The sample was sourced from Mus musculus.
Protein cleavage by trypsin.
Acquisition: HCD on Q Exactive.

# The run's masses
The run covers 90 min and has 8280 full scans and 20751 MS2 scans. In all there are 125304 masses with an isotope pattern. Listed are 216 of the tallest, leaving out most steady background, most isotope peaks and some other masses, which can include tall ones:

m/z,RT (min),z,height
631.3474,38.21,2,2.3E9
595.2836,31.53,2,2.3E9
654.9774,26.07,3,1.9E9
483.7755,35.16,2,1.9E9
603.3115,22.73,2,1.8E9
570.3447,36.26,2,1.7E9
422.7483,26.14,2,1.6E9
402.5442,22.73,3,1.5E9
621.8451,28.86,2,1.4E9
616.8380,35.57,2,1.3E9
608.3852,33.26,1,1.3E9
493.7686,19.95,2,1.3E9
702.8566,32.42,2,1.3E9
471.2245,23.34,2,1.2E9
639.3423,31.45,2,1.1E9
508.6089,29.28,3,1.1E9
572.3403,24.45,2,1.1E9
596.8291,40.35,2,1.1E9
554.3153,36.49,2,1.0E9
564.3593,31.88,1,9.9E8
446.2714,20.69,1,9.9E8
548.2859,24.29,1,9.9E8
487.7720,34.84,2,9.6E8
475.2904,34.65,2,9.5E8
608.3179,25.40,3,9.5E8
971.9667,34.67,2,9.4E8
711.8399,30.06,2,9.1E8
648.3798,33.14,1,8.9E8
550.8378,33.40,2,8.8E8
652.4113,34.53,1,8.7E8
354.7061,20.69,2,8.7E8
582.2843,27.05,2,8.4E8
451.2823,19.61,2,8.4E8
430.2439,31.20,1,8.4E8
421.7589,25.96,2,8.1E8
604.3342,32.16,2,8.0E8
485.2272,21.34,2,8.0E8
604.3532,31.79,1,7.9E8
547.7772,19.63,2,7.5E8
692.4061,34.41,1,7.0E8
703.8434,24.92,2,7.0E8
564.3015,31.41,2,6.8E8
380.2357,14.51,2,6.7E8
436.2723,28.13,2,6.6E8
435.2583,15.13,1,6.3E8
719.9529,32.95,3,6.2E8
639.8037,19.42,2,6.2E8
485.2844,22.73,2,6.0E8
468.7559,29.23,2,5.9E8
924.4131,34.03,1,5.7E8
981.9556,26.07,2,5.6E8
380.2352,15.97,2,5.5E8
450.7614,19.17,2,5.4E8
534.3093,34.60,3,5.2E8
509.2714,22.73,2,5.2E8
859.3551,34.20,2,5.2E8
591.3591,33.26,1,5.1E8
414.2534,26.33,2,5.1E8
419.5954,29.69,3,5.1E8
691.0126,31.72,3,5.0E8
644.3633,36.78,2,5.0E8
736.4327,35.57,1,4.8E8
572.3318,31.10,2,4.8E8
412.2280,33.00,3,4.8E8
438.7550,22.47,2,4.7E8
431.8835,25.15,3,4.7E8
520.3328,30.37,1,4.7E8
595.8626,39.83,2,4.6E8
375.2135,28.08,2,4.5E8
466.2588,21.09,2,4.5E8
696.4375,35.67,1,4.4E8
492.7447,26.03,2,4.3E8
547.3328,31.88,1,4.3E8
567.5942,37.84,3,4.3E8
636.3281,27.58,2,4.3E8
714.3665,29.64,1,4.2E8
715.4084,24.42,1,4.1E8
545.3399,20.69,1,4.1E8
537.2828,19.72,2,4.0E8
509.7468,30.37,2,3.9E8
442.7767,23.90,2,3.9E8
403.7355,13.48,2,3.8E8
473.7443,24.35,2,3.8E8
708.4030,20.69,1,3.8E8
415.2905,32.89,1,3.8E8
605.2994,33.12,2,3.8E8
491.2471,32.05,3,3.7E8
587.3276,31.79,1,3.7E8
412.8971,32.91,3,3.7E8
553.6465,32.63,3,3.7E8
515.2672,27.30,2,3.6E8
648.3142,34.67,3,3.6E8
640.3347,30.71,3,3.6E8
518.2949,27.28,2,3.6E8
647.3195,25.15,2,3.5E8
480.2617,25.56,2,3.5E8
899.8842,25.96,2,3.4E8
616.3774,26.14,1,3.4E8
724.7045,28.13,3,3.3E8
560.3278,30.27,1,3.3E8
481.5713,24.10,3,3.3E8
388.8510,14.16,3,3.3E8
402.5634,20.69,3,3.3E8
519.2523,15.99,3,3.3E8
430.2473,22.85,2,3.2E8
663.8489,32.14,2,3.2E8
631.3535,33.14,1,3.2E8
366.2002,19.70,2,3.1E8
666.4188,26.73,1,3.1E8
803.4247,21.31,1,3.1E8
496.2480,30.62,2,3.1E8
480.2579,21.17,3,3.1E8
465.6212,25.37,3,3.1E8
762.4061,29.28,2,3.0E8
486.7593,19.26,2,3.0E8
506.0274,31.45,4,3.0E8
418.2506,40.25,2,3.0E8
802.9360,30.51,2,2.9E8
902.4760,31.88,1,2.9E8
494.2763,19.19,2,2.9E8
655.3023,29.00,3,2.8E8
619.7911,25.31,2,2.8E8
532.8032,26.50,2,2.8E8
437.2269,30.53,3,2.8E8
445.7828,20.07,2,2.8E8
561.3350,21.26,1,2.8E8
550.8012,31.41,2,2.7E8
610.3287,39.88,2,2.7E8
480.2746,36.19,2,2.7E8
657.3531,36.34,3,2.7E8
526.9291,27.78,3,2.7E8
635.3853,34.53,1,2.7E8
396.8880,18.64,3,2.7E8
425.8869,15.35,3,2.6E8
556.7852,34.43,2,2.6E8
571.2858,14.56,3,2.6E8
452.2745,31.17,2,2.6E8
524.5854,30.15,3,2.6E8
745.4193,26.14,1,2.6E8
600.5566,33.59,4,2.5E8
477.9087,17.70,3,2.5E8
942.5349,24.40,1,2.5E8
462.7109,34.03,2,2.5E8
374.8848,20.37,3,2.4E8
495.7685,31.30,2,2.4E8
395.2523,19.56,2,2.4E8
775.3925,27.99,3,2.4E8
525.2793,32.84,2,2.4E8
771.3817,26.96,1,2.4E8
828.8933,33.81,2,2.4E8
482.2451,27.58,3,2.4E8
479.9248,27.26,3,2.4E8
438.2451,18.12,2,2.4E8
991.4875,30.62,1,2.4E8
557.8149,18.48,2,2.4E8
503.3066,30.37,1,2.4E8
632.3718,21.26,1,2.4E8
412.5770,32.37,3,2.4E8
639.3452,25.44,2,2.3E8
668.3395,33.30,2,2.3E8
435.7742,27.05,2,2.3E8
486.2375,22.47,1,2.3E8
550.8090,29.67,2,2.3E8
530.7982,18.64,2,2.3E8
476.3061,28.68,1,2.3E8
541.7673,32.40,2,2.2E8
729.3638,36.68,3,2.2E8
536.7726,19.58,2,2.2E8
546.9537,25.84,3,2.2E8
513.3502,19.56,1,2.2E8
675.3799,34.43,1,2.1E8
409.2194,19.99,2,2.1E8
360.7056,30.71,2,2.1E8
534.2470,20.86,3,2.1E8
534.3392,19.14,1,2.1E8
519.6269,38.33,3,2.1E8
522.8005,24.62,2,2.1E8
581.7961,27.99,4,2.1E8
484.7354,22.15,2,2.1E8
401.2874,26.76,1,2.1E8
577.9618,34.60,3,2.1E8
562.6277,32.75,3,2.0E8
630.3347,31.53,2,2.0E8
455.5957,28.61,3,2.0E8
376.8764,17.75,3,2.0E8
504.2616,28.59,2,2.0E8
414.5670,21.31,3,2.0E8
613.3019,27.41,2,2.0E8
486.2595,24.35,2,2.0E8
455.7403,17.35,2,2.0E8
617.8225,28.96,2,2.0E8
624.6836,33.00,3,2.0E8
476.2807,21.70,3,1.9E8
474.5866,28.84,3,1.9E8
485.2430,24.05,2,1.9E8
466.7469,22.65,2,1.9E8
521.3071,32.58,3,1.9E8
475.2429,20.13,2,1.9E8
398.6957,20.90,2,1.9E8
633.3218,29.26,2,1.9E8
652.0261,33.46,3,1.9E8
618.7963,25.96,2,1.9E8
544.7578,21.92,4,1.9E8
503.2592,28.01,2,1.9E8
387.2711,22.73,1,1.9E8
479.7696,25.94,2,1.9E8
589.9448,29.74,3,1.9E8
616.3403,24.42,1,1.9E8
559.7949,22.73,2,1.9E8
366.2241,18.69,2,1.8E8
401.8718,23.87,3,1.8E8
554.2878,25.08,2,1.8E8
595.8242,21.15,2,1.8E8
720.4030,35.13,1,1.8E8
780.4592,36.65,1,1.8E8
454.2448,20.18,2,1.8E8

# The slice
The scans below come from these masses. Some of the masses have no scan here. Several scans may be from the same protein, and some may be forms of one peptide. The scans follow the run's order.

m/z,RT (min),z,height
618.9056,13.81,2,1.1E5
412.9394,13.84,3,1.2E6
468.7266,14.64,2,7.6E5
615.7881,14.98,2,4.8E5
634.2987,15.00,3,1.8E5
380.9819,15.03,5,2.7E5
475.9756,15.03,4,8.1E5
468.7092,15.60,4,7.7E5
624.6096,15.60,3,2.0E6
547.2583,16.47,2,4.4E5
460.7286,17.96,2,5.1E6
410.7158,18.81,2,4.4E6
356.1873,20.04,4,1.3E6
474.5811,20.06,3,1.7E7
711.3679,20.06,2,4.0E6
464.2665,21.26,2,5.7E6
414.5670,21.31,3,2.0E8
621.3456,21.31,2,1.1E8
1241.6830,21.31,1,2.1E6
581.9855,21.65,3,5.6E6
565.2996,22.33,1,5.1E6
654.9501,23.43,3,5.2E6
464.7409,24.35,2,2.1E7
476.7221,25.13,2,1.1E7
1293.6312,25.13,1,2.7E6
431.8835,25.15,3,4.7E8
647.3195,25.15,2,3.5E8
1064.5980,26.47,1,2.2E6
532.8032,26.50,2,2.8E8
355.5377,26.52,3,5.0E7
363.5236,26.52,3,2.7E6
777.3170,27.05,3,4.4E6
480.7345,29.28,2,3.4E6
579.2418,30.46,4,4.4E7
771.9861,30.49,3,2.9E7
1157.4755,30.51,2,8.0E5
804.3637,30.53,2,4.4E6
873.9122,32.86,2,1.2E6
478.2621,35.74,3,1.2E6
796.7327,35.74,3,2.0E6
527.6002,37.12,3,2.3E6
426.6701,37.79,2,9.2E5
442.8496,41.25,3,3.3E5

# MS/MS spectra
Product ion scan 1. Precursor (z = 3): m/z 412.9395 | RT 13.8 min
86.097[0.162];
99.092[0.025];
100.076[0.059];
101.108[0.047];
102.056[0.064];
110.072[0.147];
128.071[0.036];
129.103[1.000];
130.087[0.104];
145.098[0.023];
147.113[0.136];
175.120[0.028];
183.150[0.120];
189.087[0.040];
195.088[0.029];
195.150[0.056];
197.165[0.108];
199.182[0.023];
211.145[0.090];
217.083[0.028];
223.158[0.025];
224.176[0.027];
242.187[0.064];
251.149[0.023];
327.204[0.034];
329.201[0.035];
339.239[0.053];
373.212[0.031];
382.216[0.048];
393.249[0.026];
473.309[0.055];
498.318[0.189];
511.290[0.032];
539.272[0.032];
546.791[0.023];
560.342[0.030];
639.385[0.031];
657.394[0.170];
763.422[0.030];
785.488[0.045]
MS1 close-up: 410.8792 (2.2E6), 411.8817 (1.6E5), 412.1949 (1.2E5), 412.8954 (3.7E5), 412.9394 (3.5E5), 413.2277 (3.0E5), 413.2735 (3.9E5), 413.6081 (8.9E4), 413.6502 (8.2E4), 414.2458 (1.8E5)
Annotated peaks:
y1 147.11
y4 473.31
y5 560.34
y6 657.39
y6 2+ 329.20
y7 785.49
y7 2+ 393.25
y9 2+ 498.32
b2 242.19
b3 339.24
y1-H2O 129.10
y1-NH3 130.09
y6-H2O 639.39
b2-H2O 224.18
a1 101.11
int. PTK 327.20
int. PSPTK 511.29
L/I immonium 86.10
Candidate: KIPLKPSPTKK (prob. 0.99)

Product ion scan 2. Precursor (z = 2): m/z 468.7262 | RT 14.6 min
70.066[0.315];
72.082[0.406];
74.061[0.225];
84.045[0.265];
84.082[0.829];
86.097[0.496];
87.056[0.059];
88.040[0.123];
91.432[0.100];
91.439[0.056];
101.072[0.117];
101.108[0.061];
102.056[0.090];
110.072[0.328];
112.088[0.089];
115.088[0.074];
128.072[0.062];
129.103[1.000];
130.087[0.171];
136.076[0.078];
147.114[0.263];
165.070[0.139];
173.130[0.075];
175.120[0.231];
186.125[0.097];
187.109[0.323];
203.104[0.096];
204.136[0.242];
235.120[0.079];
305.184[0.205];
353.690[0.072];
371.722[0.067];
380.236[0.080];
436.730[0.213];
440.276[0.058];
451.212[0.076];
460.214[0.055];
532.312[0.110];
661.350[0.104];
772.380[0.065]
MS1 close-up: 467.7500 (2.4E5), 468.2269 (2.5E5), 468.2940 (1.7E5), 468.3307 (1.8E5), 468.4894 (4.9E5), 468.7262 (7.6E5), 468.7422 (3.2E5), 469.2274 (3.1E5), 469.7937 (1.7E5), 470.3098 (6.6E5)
Annotated peaks:
y1 147.11
y2 204.14
y3 305.18
y5 532.31
y6 661.35
y1-H2O 129.10
y1-NH3 130.09
y2-H2O 186.13
y2-NH3 187.11
y7-NH3 772.38
p-CH4SO 2+ 436.73
p-NH3 2+ 460.21
T immonium 74.06
E-H2O immonium 84.05
K-NH3 immonium 84.08
L/I immonium 86.10
N immonium 87.06
Q immonium 101.07
K immonium 101.11
E immonium 102.06
Candidate: M(ox)QENITGK (prob. 0.99)

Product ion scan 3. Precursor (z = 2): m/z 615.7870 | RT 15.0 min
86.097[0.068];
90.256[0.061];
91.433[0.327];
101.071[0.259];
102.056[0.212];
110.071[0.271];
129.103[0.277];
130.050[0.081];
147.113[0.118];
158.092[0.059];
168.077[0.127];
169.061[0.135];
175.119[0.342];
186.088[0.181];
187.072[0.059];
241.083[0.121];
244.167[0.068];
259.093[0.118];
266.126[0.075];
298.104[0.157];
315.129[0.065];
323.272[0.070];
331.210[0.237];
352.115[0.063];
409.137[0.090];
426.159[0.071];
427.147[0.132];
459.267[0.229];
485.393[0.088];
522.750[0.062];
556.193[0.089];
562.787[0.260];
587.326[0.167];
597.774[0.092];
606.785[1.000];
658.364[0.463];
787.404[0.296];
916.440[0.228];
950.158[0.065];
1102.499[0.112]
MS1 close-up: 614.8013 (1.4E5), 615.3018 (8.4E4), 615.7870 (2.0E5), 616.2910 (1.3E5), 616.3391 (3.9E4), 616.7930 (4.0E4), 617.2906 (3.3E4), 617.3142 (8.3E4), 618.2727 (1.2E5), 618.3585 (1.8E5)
Annotated peaks:
y1 175.12
y3 331.21
y4 459.27
y5 587.33
y6 658.36
y7 787.40
y8 916.44
y10 1102.50
b2 186.09
b3 315.13
b2-H2O 168.08
b2-NH3 169.06
b3-NH3 298.10
b4-H2O 426.16
b4-NH3 427.15
b5-NH3 556.19
a1 101.07
a2 158.09
p-H2O 2+ 606.79
int. GE 187.07
int. EE-H2O 241.08
int. EE 259.09
E immonium 102.06
Candidate: QGEEEAQQGVR (prob. 0.99)

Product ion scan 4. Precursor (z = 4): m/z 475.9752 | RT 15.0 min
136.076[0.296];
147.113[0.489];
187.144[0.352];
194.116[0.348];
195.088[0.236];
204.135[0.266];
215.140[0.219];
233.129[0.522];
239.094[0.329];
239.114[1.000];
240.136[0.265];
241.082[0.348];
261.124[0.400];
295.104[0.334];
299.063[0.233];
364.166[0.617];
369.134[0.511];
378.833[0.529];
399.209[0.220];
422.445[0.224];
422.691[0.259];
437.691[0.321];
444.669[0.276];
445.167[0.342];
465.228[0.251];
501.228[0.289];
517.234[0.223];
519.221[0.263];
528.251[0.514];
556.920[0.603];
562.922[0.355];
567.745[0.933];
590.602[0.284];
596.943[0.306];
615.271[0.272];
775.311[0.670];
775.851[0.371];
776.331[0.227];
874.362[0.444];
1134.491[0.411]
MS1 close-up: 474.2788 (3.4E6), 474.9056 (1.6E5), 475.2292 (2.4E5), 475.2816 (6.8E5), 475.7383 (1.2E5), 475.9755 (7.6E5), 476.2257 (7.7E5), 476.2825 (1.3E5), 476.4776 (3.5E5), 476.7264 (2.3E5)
Annotated peaks:
y1 147.11
y2 204.14
y3 364.17
y4 501.23
y5 615.27
y6 775.31
y7 874.36
y7 2+ 437.69
y8 2+ 519.22
y9 1134.49
y9 2+ 567.75
y9 3+ 378.83
y13 3+ 517.23
y14 3+ 562.92
y14 4+ 422.45
b2 215.14
a2 187.14
int. PY-CO 233.13
int. TH 239.11
int. PY 261.12
Y immonium 136.08
Candidate: ITHTGEKPYVC(cam)NHC(cam)GK (prob. 0.99)

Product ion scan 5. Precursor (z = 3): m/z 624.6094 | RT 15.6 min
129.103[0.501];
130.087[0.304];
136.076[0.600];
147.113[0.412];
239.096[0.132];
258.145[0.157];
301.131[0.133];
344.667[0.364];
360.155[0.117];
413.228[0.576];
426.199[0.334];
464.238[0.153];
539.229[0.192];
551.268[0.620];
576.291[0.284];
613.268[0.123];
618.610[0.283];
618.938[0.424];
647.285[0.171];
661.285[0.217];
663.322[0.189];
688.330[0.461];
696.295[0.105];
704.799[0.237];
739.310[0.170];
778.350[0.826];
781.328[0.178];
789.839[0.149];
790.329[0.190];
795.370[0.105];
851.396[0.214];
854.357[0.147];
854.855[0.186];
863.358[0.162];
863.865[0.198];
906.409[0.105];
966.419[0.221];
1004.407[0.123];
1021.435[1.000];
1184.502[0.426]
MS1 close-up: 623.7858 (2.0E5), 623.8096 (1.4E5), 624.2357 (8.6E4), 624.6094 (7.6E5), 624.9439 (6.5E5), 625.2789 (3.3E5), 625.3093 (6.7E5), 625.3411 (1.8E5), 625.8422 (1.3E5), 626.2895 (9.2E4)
Annotated peaks:
y1 147.11
y4 464.24
y5 551.27
y6 688.33
y6 2+ 344.67
y7 851.40
y7 2+ 426.20
y8 966.42
b3 413.23
b4 576.29
b5 663.32
b6 778.35
b7 906.41
b8 1021.44
b9 1184.50
b10 2+ 661.29
b11 2+ 704.80
b14 2+ 863.36
y1-H2O 129.10
y1-NH3 130.09
y2-H2O 258.15
y9-NH3 2+ 539.23
b8-NH3 1004.41
b12-H2O 2+ 739.31
b13-H2O 2+ 789.84
b13-NH3 2+ 790.33
b14-H2O 2+ 854.36
b14-NH3 2+ 854.86
p-H2O 3+ 618.61
p-NH3 3+ 618.94
int. YH 301.13
Y immonium 136.08
b14 2+ iso1 863.87
Candidate: RQQYSDQDYHSSTEK (prob. 0.99)

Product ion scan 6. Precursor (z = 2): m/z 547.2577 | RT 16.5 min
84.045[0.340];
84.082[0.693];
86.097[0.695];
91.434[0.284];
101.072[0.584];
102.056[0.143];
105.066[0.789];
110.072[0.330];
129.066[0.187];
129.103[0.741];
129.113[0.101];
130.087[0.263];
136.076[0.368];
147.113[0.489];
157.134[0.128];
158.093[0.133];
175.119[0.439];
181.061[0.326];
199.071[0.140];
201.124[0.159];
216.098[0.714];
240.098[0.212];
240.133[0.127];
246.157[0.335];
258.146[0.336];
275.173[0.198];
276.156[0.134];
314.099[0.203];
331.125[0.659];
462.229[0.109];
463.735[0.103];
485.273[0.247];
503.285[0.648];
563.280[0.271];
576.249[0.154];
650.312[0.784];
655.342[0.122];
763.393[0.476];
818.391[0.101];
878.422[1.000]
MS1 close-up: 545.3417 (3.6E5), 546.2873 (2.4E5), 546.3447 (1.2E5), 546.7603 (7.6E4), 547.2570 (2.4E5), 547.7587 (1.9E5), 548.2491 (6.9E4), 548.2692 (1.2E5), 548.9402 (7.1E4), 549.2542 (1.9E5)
Annotated peaks:
y1 175.12
y2 246.16
y4 462.23
y5 563.28
y6 650.31
y7 763.39
y8 878.42
b2 216.10
b3 331.13
y1-NH3 158.09
b2-NH3 199.07
b3-NH3 314.10
int. LS 201.12
E-H2O immonium 84.05
L/I immonium 86.10
Q immonium 101.07
E immonium 102.06
R immonium 129.11
Candidate: SQDLSTSEAR (prob. 0.99)

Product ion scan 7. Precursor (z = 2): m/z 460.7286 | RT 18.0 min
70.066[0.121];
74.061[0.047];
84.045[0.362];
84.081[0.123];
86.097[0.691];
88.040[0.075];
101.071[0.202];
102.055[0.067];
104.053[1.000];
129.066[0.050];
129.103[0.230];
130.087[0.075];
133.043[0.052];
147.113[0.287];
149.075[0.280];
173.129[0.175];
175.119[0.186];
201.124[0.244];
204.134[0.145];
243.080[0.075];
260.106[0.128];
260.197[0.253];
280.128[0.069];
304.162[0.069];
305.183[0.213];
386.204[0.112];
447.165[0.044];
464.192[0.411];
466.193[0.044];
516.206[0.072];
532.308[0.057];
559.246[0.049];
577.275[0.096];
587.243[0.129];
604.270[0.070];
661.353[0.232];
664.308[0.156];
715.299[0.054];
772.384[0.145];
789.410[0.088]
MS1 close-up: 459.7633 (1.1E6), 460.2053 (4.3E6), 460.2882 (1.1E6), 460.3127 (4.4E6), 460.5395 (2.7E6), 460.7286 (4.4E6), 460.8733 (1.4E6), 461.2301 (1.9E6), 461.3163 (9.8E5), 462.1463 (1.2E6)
Compared with scan 2, the neutral mass is about 16.00 Da lighter. The peaks in common include scan 2's y1, y2, y3, y5 and y6.
Annotated peaks:
y1 147.11
y2 204.13
y3 305.18
y5 532.31
y6 661.35
y7 789.41
b2 260.11
y1-H2O 129.10
y1-NH3 130.09
y4-NH3 2+ 201.12
y7-NH3 772.38
y7-H2O 2+ 386.20
b2-NH3 243.08
T immonium 74.06
E-H2O immonium 84.05
K-NH3 immonium 84.08
L/I immonium 86.10
Q immonium 101.07
E immonium 102.06
M immonium 104.05
Candidate: MQENITGK (prob. 0.99)
Probably co-isolated: DDREAQSIC(cam)ER/3 at m/z 460.21, with y1 175.12, y2 304.16, y3 464.19, b4 516.21, y4 577.28, b5 587.24, y5 664.31, b6 715.30

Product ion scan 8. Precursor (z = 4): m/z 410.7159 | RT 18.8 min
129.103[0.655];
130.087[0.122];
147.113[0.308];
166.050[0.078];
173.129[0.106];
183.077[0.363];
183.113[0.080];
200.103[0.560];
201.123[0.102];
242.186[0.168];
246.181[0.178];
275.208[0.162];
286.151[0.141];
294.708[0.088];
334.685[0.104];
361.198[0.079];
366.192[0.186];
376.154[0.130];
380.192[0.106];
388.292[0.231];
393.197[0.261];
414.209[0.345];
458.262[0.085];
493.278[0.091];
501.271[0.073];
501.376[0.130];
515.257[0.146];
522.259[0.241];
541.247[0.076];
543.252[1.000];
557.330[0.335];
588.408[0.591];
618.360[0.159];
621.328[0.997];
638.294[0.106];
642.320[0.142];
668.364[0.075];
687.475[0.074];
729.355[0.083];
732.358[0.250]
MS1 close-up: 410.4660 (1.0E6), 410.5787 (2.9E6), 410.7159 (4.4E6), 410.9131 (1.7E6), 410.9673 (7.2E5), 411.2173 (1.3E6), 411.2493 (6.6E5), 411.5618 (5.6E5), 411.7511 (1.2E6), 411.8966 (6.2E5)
Annotated peaks:
y1 147.11
y4 541.25
y5 638.29
b3 380.19
b4 493.28
b9 2+ 501.27
y1-H2O 129.10
y1-NH3 130.09
y11-H2O 2+ 621.33
Candidate: HEIIHSGVKPYAC(cam)K isolated at M+1 (prob. 0.60); else anything else (prob. 0.40)

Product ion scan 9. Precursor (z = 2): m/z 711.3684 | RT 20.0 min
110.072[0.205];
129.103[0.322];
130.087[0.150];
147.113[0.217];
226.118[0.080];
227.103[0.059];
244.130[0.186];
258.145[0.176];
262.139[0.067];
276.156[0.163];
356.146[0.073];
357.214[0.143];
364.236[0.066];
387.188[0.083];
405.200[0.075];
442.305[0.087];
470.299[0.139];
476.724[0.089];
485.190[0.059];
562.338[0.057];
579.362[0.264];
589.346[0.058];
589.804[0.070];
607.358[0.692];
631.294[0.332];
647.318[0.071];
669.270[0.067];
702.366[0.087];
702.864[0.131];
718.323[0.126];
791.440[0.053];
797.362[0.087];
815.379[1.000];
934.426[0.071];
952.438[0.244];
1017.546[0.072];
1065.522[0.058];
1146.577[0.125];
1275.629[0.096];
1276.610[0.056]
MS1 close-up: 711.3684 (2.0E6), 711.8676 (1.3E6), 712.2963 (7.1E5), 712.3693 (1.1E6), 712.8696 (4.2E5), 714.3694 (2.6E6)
Annotated peaks:
y1 147.11
y2 276.16
y3 405.20
y5 631.29
y6 718.32
y7 815.38
y8 952.44
y8 2+ 476.72
y9 1065.52
y10 2+ 589.80
y11 2+ 647.32
b2 244.13
b3 357.21
b4 470.30
b5 607.36
b7 791.44
b9 1017.55
b10 1146.58
b11 1275.63
y1-H2O 129.10
y1-NH3 130.09
y2-H2O 258.15
y3-H2O 387.19
y7-H2O 797.36
y8-H2O 934.43
y11-NH3 1276.61
b2-H2O 226.12
b2-NH3 227.10
b5-H2O 589.35
a4 442.31
a5 579.36
p-H2O 2+ 702.37
p-NH3 2+ 702.86
int. PEE 356.15
int. LLH 364.24
int. PEEE 485.19
int. PSPEEE 669.27
H immonium 110.07
Candidate: KDLLHPSPEEEK (prob. 0.99)

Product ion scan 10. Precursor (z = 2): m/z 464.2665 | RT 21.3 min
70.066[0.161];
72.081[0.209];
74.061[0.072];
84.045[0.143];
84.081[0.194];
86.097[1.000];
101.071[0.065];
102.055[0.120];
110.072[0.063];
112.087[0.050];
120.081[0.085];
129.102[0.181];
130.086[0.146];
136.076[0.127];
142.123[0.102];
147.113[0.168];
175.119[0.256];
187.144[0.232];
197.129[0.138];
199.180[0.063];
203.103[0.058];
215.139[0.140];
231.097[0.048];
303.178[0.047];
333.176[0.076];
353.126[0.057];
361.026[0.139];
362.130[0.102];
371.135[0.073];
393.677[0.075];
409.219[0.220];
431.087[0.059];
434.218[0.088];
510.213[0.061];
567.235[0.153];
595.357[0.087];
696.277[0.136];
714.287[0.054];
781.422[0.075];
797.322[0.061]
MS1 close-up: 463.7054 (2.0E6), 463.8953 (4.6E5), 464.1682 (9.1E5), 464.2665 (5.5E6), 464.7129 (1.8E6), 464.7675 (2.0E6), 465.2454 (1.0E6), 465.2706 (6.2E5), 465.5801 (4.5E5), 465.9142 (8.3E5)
Annotated peaks: none
Candidate: unassigned

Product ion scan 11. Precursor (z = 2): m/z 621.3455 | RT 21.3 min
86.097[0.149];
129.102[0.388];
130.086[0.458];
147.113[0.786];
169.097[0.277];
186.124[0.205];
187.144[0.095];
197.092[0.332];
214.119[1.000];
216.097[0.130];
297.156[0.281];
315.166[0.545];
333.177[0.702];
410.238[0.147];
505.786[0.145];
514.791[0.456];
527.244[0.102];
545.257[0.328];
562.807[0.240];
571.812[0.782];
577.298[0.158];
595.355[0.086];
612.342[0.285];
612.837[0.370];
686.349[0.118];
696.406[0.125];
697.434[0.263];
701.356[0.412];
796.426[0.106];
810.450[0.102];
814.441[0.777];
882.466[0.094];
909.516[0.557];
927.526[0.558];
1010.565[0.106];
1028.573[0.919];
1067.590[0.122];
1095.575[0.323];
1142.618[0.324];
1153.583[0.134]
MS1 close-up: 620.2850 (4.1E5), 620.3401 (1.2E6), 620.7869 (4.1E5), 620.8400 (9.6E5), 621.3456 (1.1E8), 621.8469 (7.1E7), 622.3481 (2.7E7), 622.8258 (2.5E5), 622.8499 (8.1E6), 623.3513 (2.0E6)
Annotated peaks:
y1 147.11
y3 333.18
y5 545.26
y6 701.36
y7 814.44
y8 927.53
y9 1028.57
y9 2+ 514.79
y10 1142.62
y10 2+ 571.81
b2 214.12
b3 315.17
b6 697.43
b8 909.52
b10 1095.58
y1-H2O 129.10
y1-NH3 130.09
y5-H2O 527.24
y7-H2O 796.43
y9-H2O 1010.57
y9-H2O 2+ 505.79
y10-H2O 2+ 562.81
b2-NH3 197.09
b3-H2O 297.16
b4-H2O 410.24
a2 186.12
a10 1067.59
p-H2O 2+ 612.34
p-NH3 2+ 612.84
int. NT 216.10
L/I immonium 86.10
Candidate: VNTLIRPDGEK (prob. 0.99)

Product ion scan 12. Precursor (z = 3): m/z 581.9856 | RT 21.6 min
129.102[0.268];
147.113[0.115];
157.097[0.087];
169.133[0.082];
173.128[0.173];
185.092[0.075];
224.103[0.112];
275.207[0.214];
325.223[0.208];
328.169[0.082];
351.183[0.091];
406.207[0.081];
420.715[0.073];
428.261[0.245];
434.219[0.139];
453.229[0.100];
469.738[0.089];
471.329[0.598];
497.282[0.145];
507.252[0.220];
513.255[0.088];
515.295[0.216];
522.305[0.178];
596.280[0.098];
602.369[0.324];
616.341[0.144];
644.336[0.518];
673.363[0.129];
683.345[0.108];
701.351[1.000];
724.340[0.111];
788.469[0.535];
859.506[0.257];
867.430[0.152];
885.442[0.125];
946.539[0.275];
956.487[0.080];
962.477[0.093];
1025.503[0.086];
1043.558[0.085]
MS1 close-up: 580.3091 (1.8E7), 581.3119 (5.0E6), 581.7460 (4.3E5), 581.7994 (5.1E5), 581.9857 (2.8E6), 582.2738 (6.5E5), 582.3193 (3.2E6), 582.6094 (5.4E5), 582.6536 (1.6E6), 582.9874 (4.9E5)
Annotated peaks:
y1 147.11
y2 275.21
y4 471.33
y5 602.37
y7 788.47
y8 859.51
y9 946.54
y10 2+ 522.31
b4 428.26
b5 515.30
b6 644.34
b7 701.35
b7 2+ 351.18
b9 885.44
b10 956.49
y1-H2O 129.10
b5-H2O 497.28
b7-H2O 683.35
b9-H2O 867.43
b9-H2O 2+ 434.22
b10-H2O 2+ 469.74
b11-H2O 1025.50
b11-H2O 2+ 513.26
a6 616.34
a7 673.36
int. PS-CO 157.10
int. PS 185.09
int. PVK 325.22
int. VMP 328.17
Candidate: RATVSEGPSASVMPVKK (prob. 0.99)

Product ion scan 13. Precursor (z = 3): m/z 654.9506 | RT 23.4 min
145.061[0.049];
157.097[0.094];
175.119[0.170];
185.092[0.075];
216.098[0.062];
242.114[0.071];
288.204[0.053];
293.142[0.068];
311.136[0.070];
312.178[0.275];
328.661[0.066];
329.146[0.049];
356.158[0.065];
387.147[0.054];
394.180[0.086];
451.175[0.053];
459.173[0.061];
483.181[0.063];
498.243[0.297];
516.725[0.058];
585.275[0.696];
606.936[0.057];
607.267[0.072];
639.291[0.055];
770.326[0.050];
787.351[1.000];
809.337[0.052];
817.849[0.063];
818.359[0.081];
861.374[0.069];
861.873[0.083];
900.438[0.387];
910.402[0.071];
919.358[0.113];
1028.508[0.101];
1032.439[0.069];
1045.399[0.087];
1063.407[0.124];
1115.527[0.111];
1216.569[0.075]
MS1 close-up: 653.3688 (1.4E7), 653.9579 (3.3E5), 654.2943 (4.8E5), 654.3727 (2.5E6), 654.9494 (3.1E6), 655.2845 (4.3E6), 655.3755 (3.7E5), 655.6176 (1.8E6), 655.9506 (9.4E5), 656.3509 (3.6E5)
Annotated peaks:
y1 175.12
y2 312.18
y4 498.24
y5 585.28
y5 2+ 293.14
y6 2+ 328.66
y7 787.35
y7 2+ 394.18
y8 900.44
y9 1028.51
y10 1115.53
y11 1216.57
y15 2+ 817.85
y16 2+ 861.37
y17 3+ 606.94
b2 145.06
b3 242.11
b4 329.15
b11 1063.41
y6-NH3 639.29
y7-NH3 770.33
y15-NH3 2+ 809.34
b4-H2O 311.14
b6-NH3 483.18
b11-H2O 1045.40
int. PS-CO 157.10
int. PS 185.09
int. SQ 216.10
int. PSGN 356.16
y17 3+ iso1 607.27
y16 2+ iso1 861.87
Candidate: SGPSGNSC(cam)TSQLMASGEHR (prob. 0.99)

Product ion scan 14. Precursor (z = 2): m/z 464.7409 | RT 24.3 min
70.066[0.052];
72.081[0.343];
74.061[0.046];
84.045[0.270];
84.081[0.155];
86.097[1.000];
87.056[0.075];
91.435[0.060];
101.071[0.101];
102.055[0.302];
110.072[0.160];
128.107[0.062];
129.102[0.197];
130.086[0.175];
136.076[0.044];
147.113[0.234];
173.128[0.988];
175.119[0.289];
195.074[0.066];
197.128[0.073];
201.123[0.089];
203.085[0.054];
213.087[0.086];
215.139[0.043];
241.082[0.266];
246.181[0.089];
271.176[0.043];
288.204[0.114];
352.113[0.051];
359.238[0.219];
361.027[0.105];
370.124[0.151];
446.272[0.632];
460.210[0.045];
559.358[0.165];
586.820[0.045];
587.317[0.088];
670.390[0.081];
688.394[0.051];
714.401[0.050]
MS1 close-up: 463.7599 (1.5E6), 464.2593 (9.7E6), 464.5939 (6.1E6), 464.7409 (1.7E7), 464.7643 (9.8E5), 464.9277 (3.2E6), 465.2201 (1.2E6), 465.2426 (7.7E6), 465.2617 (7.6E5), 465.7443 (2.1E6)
Annotated peaks:
y1 175.12
y2 288.20
y4 446.27
y5 559.36
y6 688.39
b2 241.08
b3 370.12
y2-NH3 271.18
y6-H2O 670.39
b3-H2O 352.11
a1 84.05
a2 213.09
int. SL-CO 173.13
int. SL 201.12
L/I immonium 86.10
Q immonium 101.07
E immonium 102.06
Candidate: (pyro)-QEEIASLR (prob. 0.98)

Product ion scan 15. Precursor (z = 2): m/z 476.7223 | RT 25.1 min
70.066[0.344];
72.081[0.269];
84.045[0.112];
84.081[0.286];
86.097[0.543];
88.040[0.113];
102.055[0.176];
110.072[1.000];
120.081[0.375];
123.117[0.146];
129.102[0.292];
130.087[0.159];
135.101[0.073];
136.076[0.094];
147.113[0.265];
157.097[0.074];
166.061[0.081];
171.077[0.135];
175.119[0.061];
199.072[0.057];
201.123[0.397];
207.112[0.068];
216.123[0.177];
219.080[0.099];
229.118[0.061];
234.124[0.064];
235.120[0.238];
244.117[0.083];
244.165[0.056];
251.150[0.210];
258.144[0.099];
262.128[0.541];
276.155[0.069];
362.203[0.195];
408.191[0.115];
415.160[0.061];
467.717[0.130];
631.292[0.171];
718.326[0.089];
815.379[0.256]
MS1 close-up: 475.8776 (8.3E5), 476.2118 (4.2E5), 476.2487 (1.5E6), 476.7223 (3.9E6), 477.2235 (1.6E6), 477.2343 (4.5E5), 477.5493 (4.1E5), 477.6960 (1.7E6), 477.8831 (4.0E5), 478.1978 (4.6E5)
Against scan 9, the neutral mass is about 469.29 Da lighter. Recurring here: that scan's y1, y2, y5, y6 and y7.
Annotated peaks:
y1 147.11
y2 276.16
y5 631.29
y6 718.33
y7 815.38
y7 2+ 408.19
b2 235.12
y1-H2O 129.10
y1-NH3 130.09
y2-H2O 258.14
p-H2O 2+ 467.72
P immonium 70.07
E-H2O immonium 84.05
K-NH3 immonium 84.08
E immonium 102.06
H immonium 110.07
Candidate: HPSPEEEK (prob. 0.99)

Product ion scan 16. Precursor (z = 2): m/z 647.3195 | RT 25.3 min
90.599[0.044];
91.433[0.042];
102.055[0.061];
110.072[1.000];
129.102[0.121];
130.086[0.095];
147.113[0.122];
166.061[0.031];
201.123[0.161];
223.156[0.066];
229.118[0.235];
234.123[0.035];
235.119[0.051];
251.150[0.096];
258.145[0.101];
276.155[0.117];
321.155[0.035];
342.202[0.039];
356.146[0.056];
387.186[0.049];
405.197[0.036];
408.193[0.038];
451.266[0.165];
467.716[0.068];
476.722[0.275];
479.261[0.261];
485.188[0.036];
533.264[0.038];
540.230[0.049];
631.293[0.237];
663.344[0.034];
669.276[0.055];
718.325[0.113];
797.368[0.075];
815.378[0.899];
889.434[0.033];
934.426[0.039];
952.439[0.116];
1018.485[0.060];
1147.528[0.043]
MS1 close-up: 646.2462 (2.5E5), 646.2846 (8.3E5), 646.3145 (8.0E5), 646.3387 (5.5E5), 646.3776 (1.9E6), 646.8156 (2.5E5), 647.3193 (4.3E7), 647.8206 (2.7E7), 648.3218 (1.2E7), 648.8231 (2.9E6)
Relative to scan 9, this peptide measures about 128.10 Da lighter. The peaks in common include scan 9's y1, y2, y3, y5, y6, y7, y8 and y8 2+. Moved by the same mass: scan 9's b3 to 229.12 (b2 here), b4 to 342.20 (b3 here), b5 to 479.26 (b4 here), b7 to 663.34 (b6 here), b9 to 889.43 (b8 here).
Annotated peaks:
y1 147.11
y2 276.16
y3 405.20
y5 631.29
y6 718.33
y7 815.38
y7 2+ 408.19
y8 952.44
y8 2+ 476.72
y9 2+ 533.26
b2 229.12
b3 342.20
b4 479.26
b6 663.34
b8 889.43
b9 1018.49
b10 1147.53
y1-H2O 129.10
y1-NH3 130.09
y2-H2O 258.15
y3-H2O 387.19
y7-H2O 797.37
y8-H2O 934.43
y8-H2O 2+ 467.72
a2 201.12
a4 451.27
int. LH-CO 223.16
int. HP 235.12
int. LH 251.15
int. PEE 356.15
int. PEEE 485.19
int. PSPEE 540.23
int. PSPEEE 669.28
E immonium 102.06
H immonium 110.07
Candidate: DLLHPSPEEEK (prob. 0.99)

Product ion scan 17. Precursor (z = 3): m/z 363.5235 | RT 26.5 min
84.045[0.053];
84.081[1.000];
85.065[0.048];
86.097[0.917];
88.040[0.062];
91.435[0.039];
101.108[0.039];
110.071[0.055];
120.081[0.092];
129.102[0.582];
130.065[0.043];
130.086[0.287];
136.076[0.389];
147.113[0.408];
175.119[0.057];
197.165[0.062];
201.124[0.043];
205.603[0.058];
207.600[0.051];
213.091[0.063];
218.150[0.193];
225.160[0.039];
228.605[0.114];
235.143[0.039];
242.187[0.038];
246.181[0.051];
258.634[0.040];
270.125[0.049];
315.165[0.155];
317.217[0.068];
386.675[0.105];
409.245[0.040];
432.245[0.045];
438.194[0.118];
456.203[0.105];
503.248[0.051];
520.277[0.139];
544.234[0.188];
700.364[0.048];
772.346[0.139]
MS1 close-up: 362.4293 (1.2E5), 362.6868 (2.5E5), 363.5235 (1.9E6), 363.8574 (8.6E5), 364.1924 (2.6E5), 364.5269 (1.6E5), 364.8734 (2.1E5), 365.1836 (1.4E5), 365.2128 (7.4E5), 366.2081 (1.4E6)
Annotated peaks:
y1 147.11
y2 218.15
y3 317.22
y4 456.20
y4 2+ 228.61
b2 242.19
b4 520.28
b6 772.35
b6 2+ 386.68
y1-H2O 129.10
y1-NH3 130.09
y2-NH3 201.12
y4-H2O 438.19
b2-NH3 225.16
b4-NH3 503.25
a1 101.11
K-NH3 immonium 84.08
L/I immonium 86.10
D immonium 88.04
Y immonium 136.08
Candidate: KLYDIDVAK and an aluminium ion in place of three protons (+23.958 Da), position not fixed by the fragments (prob. 0.90)

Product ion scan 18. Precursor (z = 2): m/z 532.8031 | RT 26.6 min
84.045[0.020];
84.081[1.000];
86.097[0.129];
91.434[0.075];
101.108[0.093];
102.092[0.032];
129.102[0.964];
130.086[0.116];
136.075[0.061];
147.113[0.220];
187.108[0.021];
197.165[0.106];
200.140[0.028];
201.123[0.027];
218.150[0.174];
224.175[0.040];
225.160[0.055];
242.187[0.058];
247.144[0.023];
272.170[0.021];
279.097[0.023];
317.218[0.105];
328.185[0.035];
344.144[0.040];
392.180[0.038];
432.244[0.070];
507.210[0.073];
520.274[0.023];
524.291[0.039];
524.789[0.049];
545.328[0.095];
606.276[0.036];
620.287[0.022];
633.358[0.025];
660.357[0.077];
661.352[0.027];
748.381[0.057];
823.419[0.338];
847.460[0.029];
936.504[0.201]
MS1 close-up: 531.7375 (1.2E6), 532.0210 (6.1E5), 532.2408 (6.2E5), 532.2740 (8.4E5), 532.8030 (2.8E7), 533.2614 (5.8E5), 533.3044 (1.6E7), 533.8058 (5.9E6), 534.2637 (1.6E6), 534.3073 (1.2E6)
Against scan 17, the neutral mass is about 23.96 Da lighter. The peaks in common include that scan's b2, b4, y1, y2 and y3. Moved by the same mass: that scan's b6 to 748.38, y4 to 432.24.
Annotated peaks:
y1 147.11
y2 218.15
y3 317.22
y4 432.24
y5 545.33
y6 660.36
y7 823.42
y8 936.50
b2 242.19
b4 520.27
b5 633.36
b6 748.38
b7 847.46
y1-H2O 129.10
y1-NH3 130.09
y2-H2O 200.14
y2-NH3 201.12
b2-H2O 224.18
b2-NH3 225.16
a1 101.11
p-NH3 2+ 524.29
int. YD 279.10
int. IDV 328.19
int. DID 344.14
int. LYD 392.18
int. YDID 507.21
K-NH3 immonium 84.08
L/I immonium 86.10
Y immonium 136.08
p-NH3 2+ iso1 524.79
Candidate: KLYDIDVAK (prob. 0.99)

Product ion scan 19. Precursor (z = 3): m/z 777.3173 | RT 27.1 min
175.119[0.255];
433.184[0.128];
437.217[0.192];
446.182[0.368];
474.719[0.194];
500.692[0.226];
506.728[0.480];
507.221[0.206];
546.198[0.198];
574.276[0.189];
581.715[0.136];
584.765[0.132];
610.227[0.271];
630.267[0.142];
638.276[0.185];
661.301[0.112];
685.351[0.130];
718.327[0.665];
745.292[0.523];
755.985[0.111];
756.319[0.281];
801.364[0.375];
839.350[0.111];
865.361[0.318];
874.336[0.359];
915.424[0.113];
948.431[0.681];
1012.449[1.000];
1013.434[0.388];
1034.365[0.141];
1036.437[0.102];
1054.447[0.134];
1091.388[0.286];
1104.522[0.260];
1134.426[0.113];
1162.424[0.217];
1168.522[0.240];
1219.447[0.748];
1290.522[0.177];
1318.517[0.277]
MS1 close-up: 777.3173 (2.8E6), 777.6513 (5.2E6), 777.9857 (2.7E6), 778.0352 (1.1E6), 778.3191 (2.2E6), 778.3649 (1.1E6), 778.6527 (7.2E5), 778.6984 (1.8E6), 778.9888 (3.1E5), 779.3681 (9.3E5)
Annotated peaks:
y1 175.12
y3 437.22
y4 574.28
y5 661.30
y6 718.33
y7 865.36
y7 2+ 433.18
y10 1168.52
y10 2+ 584.77
b3 446.18
b5 630.27
b6 745.29
b7 874.34
b8 1034.37
b9 1091.39
b9 2+ 546.20
b10 1162.42
b10 2+ 581.72
b11 1219.45
b11 2+ 610.23
b12 1318.52
y7-CH4SO 801.36
y8-CH4SO 948.43
y10-CH4SO 1104.52
a10 1134.43
a12 1290.52
p-CH4SO 3+ 755.99
p-CH4SO 3+ iso1 756.32
Candidate: REC(cam)PSDEC(cam)GAGVFM(ox)GSHFDR (prob. 0.99)

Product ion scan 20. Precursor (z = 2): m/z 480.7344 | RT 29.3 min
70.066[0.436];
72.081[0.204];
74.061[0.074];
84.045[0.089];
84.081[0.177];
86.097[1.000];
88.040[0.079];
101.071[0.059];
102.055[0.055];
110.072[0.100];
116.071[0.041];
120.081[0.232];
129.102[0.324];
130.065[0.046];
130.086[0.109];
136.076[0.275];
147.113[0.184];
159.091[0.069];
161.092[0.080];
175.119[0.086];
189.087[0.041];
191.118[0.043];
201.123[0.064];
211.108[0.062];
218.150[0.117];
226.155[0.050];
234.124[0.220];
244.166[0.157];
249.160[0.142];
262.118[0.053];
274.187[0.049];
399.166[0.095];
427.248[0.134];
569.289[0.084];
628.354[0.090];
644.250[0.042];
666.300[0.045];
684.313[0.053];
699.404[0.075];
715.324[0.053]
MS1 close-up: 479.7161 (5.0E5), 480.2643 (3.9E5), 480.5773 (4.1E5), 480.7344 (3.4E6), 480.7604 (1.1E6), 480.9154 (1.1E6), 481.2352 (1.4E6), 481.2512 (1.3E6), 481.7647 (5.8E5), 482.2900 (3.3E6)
Compared with scan 17, the neutral mass is about 128.09 Da lighter. Recurring here: scan 17's y1 and y2. Shifted by that mass: that scan's b6 to 644.25 (b5 here).
Annotated peaks:
y1 147.11
y2 218.15
y5 569.29
y6 684.31
b5 644.25
y1-H2O 129.10
y1-NH3 130.09
y2-NH3 201.12
y6-H2O 666.30
a2 249.16
V immonium 72.08
K-NH3 immonium 84.08
L/I immonium 86.10
D immonium 88.04
Y immonium 136.08
Candidate: LYDIDVAK plus an aluminium ion in place of three protons (+23.958 Da), site not determined (prob. 0.90)

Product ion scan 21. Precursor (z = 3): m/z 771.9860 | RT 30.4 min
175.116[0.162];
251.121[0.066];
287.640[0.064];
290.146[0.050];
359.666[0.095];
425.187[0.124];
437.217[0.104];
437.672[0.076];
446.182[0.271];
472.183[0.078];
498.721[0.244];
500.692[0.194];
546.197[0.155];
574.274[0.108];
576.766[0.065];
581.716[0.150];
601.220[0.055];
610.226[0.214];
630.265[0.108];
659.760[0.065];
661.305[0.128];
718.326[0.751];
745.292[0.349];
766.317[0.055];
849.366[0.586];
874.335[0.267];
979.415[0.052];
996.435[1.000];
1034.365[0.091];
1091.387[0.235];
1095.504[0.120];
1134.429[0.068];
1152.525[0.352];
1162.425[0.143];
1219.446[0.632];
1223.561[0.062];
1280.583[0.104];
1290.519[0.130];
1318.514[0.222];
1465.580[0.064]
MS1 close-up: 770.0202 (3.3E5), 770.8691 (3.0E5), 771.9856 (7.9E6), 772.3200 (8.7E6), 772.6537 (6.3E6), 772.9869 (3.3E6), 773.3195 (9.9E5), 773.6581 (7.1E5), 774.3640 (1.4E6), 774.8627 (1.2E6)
Relative to scan 19, this peptide measures about 15.99 Da lighter. The peaks in common include scan 19's b11, b11 2+, b12, y1, y3, y4, y5 and y6. Moved by the same mass, divided by the ion's charge: that scan's y7 to 849.37, y7 2+ to 425.19, y10 to 1152.53, y10 2+ to 576.77.
Annotated peaks:
y1 175.12
y2 290.15
y3 437.22
y4 574.27
y4 2+ 287.64
y5 661.31
y6 718.33
y6 2+ 359.67
y7 849.37
y7 2+ 425.19
y8 996.44
y8 2+ 498.72
y9 1095.50
y10 1152.53
y10 2+ 576.77
y11 1223.56
y12 1280.58
b3 446.18
b5 630.27
b6 745.29
b7 874.34
b7 2+ 437.67
b8 1034.37
b9 1091.39
b9 2+ 546.20
b10 1162.43
b10 2+ 581.72
b11 1219.45
b11 2+ 610.23
b12 1318.51
b12 2+ 659.76
b13 1465.58
y8-NH3 979.42
b11-H2O 2+ 601.22
a10 1134.43
a12 1290.52
p-NH3 3+ 766.32
Candidate: REC(cam)PSDEC(cam)GAGVFMGSHFDR (prob. 0.99)

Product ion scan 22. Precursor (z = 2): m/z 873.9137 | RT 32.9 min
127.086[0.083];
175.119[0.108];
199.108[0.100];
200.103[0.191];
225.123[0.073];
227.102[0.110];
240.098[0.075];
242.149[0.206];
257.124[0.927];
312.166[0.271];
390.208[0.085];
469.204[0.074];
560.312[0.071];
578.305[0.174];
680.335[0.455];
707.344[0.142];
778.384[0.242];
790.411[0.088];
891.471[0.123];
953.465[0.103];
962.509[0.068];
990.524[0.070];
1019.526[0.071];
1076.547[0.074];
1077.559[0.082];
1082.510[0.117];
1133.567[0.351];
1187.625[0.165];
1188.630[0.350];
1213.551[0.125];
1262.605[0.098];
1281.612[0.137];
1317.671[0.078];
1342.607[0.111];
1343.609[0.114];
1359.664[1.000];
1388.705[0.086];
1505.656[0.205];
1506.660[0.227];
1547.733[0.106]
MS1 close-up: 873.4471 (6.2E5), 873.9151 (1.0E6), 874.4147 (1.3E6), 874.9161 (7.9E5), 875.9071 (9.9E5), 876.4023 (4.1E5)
Annotated peaks:
y1 175.12
y5 578.31
y6 707.34
y7 778.38
y8 891.47
y9 962.51
y10 1019.53
y11 1076.55
y12 1133.57
y13 1262.61
y14 1359.66
y14 2+ 680.34
y16 1547.73
b2 200.10
b3 257.12
b3-NH3 240.10
int. PE-CO 199.11
int. PE 227.10
int. GAL 242.15
int. PEGGGA 469.20
y11 iso1 1077.56
Candidate: AQGMPEGGGALAEGFQAR (prob. 0.99)

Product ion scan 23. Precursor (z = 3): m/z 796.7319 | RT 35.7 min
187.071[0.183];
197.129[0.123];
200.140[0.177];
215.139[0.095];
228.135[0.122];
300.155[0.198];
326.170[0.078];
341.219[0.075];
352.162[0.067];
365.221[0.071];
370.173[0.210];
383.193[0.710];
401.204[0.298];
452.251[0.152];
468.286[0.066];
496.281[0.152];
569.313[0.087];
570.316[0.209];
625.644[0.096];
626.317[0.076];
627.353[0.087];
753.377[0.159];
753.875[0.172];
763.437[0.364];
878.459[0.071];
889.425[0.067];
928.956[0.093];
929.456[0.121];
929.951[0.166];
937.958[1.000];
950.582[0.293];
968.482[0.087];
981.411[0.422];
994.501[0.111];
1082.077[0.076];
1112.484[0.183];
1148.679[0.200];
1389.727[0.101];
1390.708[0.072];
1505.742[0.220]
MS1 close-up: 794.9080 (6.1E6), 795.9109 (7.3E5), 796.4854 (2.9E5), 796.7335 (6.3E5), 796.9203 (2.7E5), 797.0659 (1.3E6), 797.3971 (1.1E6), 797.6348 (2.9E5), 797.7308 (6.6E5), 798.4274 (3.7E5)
Annotated peaks:
y3 365.22
y4 452.25
y7 763.44
y8 878.46
y13 1505.74
y13 2+ 753.38
y16 2+ 889.43
y17 2+ 937.96
y18 2+ 994.50
b2 187.07
b3 300.16
b4 401.20
y2-H2O 200.14
y17-H2O 2+ 928.96
b4-H2O 383.19
b5-H2O 496.28
int. LT-H2O 197.13
int. LT 215.14
int. PGSQ 370.17
y13 2+ iso1 753.88
y17-H2O 2+ iso1 929.46
y17-H2O 2+ iso2 929.95
Candidate: DALTLPGSQPQNC(cam)KDPTLSFAK (prob. 0.90)

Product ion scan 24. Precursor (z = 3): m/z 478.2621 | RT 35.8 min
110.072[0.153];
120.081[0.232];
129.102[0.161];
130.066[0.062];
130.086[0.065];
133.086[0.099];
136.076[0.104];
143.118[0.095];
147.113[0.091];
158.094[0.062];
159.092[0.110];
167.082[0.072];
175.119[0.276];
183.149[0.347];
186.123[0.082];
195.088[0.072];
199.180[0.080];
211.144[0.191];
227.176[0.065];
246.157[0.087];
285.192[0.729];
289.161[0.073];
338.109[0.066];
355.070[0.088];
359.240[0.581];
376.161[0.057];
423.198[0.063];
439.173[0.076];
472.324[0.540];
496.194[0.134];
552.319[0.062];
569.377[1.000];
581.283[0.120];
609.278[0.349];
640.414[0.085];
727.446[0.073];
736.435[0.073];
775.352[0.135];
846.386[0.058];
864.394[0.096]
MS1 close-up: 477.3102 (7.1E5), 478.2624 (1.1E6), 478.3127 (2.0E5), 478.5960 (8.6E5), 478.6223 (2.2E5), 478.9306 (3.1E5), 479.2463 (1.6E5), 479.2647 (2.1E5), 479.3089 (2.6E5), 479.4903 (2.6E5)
Annotated peaks:
y1 175.12
y2 246.16
y3 359.24
y4 472.32
y5 569.38
y5 2+ 285.19
y6 640.41
y7 727.45
b3 439.17
b4 496.19
b5 609.28
b8 864.39
y1-NH3 158.09
b7-H2O 775.35
b8-H2O 846.39
a5 581.28
int. LP-CO 183.15
int. HG 195.09
int. LL-CO 199.18
int. LP 211.14
int. LL 227.18
int. DHGL 423.20
H immonium 110.07
W immonium 159.09
Candidate: WDHGLPSAPLLAR (prob. 0.99)

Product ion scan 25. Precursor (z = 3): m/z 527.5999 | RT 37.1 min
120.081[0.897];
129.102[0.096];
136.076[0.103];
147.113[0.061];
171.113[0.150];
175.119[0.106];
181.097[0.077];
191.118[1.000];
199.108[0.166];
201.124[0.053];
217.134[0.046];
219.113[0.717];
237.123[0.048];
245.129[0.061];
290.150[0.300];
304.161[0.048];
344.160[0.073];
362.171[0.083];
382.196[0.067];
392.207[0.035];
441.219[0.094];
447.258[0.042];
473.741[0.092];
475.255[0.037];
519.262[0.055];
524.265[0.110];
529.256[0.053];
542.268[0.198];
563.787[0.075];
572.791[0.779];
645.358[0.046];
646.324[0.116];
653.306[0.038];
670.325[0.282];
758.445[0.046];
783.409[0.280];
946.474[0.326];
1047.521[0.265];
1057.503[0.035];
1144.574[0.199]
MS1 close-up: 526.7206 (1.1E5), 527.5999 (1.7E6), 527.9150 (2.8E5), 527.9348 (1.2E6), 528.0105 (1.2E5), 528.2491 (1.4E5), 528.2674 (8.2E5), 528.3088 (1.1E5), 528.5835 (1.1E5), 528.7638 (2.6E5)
Annotated peaks:
y1 175.12
y2 304.16
y3 441.22
y4 542.27
y5 670.33
y6 783.41
y6 2+ 392.21
y7 946.47
y7 2+ 473.74
y8 1047.52
y8 2+ 524.27
y9 1144.57
y9 2+ 572.79
y10 2+ 646.32
b2 219.11
b3 290.15
y5-NH3 653.31
y9-H2O 2+ 563.79
a2 191.12
int. PT-CO 171.11
int. PT-H2O 181.10
int. PT 199.11
int. FP-CO 217.13
int. FP 245.13
int. PTY-H2O 344.16
int. PTY 362.17
int. PTYL 475.26
F immonium 120.08
Y immonium 136.08
Candidate: AFAFPTYLQTHER (prob. 0.99)

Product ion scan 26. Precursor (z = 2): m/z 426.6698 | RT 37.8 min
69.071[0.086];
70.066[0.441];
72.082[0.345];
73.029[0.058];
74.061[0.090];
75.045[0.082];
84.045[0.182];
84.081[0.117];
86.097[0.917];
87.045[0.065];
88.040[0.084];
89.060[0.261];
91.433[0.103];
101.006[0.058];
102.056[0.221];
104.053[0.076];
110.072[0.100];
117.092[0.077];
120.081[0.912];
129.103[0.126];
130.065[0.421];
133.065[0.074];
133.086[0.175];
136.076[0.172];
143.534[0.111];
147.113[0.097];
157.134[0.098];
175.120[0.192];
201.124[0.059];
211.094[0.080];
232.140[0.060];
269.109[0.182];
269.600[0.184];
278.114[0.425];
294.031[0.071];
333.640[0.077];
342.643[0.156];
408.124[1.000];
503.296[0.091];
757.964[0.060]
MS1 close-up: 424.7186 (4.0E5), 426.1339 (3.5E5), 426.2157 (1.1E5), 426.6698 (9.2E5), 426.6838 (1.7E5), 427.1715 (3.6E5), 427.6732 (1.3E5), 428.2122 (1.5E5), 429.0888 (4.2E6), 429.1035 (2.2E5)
Annotated peaks: none
Candidate: unassigned

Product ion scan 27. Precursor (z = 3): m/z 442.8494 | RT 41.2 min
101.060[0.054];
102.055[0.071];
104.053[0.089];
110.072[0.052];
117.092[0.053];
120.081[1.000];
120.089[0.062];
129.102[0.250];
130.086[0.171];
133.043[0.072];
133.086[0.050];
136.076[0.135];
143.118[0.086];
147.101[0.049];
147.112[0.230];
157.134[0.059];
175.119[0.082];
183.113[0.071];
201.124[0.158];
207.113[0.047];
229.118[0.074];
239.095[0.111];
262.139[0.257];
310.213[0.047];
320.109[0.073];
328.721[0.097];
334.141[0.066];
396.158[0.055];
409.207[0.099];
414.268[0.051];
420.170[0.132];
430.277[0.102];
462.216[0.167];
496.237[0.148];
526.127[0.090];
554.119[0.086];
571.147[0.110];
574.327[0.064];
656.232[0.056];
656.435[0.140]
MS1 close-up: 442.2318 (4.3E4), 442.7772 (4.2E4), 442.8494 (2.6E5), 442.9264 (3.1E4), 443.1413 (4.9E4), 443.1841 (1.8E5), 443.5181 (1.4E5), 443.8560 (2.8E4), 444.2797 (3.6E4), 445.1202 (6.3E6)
Annotated peaks: none
Candidate: no confident match

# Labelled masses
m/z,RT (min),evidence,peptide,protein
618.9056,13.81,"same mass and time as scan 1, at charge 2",KIPLKPSPTKK,Pip5k1a
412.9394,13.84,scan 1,KIPLKPSPTKK,Pip5k1a
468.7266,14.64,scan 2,M(ox)QENITGK,Rsl1d1
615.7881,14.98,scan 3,QGEEEAQQGVR,Aurkaip1
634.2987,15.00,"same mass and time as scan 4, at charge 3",ITHTGEKPYVC(cam)NHC(cam)GK,Zfp871
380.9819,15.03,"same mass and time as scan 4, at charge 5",ITHTGEKPYVC(cam)NHC(cam)GK,Zfp871
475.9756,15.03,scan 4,ITHTGEKPYVC(cam)NHC(cam)GK,Zfp871
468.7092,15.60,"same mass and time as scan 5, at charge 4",RQQYSDQDYHSSTEK,Tjp2
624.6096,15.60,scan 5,RQQYSDQDYHSSTEK,Tjp2
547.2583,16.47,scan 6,SQDLSTSEAR,Taf1c
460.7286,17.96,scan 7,MQENITGK,Rsl1d1
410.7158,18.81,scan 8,HEIIHSGVKPYAC(cam)K isolated at M+1 (uncertain),"Zfp871, if the peptide is right"
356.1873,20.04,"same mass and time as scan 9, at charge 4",KDLLHPSPEEEK,Rps27
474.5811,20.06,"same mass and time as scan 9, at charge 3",KDLLHPSPEEEK,Rps27
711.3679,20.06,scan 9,KDLLHPSPEEEK,Rps27
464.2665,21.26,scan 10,unlabelled,-
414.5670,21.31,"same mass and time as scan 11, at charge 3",VNTLIRPDGEK,Rpl23a
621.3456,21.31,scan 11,VNTLIRPDGEK,Rpl23a
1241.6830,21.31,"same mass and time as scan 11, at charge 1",VNTLIRPDGEK,Rpl23a
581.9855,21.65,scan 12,RATVSEGPSASVMPVKK,Pip5k1a
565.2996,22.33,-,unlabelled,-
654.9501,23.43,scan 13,SGPSGNSC(cam)TSQLMASGEHR,Pip5k1a
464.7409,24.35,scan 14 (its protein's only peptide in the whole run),(pyro)-QEEIASLR,Mcidas (rests on one peptide)
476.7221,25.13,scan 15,HPSPEEEK,Rps27
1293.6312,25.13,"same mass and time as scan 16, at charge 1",DLLHPSPEEEK,Rps27
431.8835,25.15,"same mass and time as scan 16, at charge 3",DLLHPSPEEEK,Rps27
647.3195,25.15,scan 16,DLLHPSPEEEK,Rps27
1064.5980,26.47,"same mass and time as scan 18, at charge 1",KLYDIDVAK,Rpl23a
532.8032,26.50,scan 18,KLYDIDVAK,Rpl23a
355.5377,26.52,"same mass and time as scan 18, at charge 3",KLYDIDVAK,Rpl23a
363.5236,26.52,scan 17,KLYDIDVAK with an aluminium ion in place of three protons (+23.958 Da); the site is not settled,Rpl23a
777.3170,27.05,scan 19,REC(cam)PSDEC(cam)GAGVFM(ox)GSHFDR,Rps27a
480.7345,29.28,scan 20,LYDIDVAK with an aluminium ion in place of three protons (+23.958 Da) (unlocalised),Rpl23a
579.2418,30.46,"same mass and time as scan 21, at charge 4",REC(cam)PSDEC(cam)GAGVFMGSHFDR,Rps27a
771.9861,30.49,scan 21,REC(cam)PSDEC(cam)GAGVFMGSHFDR,Rps27a
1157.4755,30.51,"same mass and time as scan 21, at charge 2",REC(cam)PSDEC(cam)GAGVFMGSHFDR,Rps27a
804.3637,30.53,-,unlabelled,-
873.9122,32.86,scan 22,AQGMPEGGGALAEGFQAR,Mfn1
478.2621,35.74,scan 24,WDHGLPSAPLLAR,Taf1c
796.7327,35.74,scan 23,DALTLPGSQPQNC(cam)KDPTLSFAK,Taf1c
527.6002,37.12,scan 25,AFAFPTYLQTHER,Zfp871
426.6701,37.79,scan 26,unlabelled,-
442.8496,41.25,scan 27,unlabelled,-

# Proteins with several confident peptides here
- Scans 1, 12 and 13: 3 peptides of Phosphatidylinositol 4-phosphate 5-kinase type-1 alpha (Pip5k1a, P70182). These scans cover residues 32-48, 437-447 and 458-476 of its 546 residues.
- Scans 4 and 25: 2 peptides of MKIAA3006 protein (Zfp871, Q80T67). These scans cover residues 231-243 and 411-426 of its 617 residues. Scan 8 may belong here too.
- Scans 6, 23 and 24: 3 peptides of TATA box-binding protein-associated factor RNA polymerase I subunit C (Taf1c, Q6PDZ2). These scans cover residues 33-54, 453-465 and 745-754 of its 836 residues.
- Scans 9, 15 and 16: 3 peptides of Small ribosomal subunit protein eS27 (Rps27, Q6ZWU9). These scans cover residues 5-16 of its 84 residues.
- Scans 11, 17, 18 and 20: 3 peptides of Large ribosomal subunit protein uL23 (Rpl23a, P62751). These scans cover residues 115-134 of its 156 residues.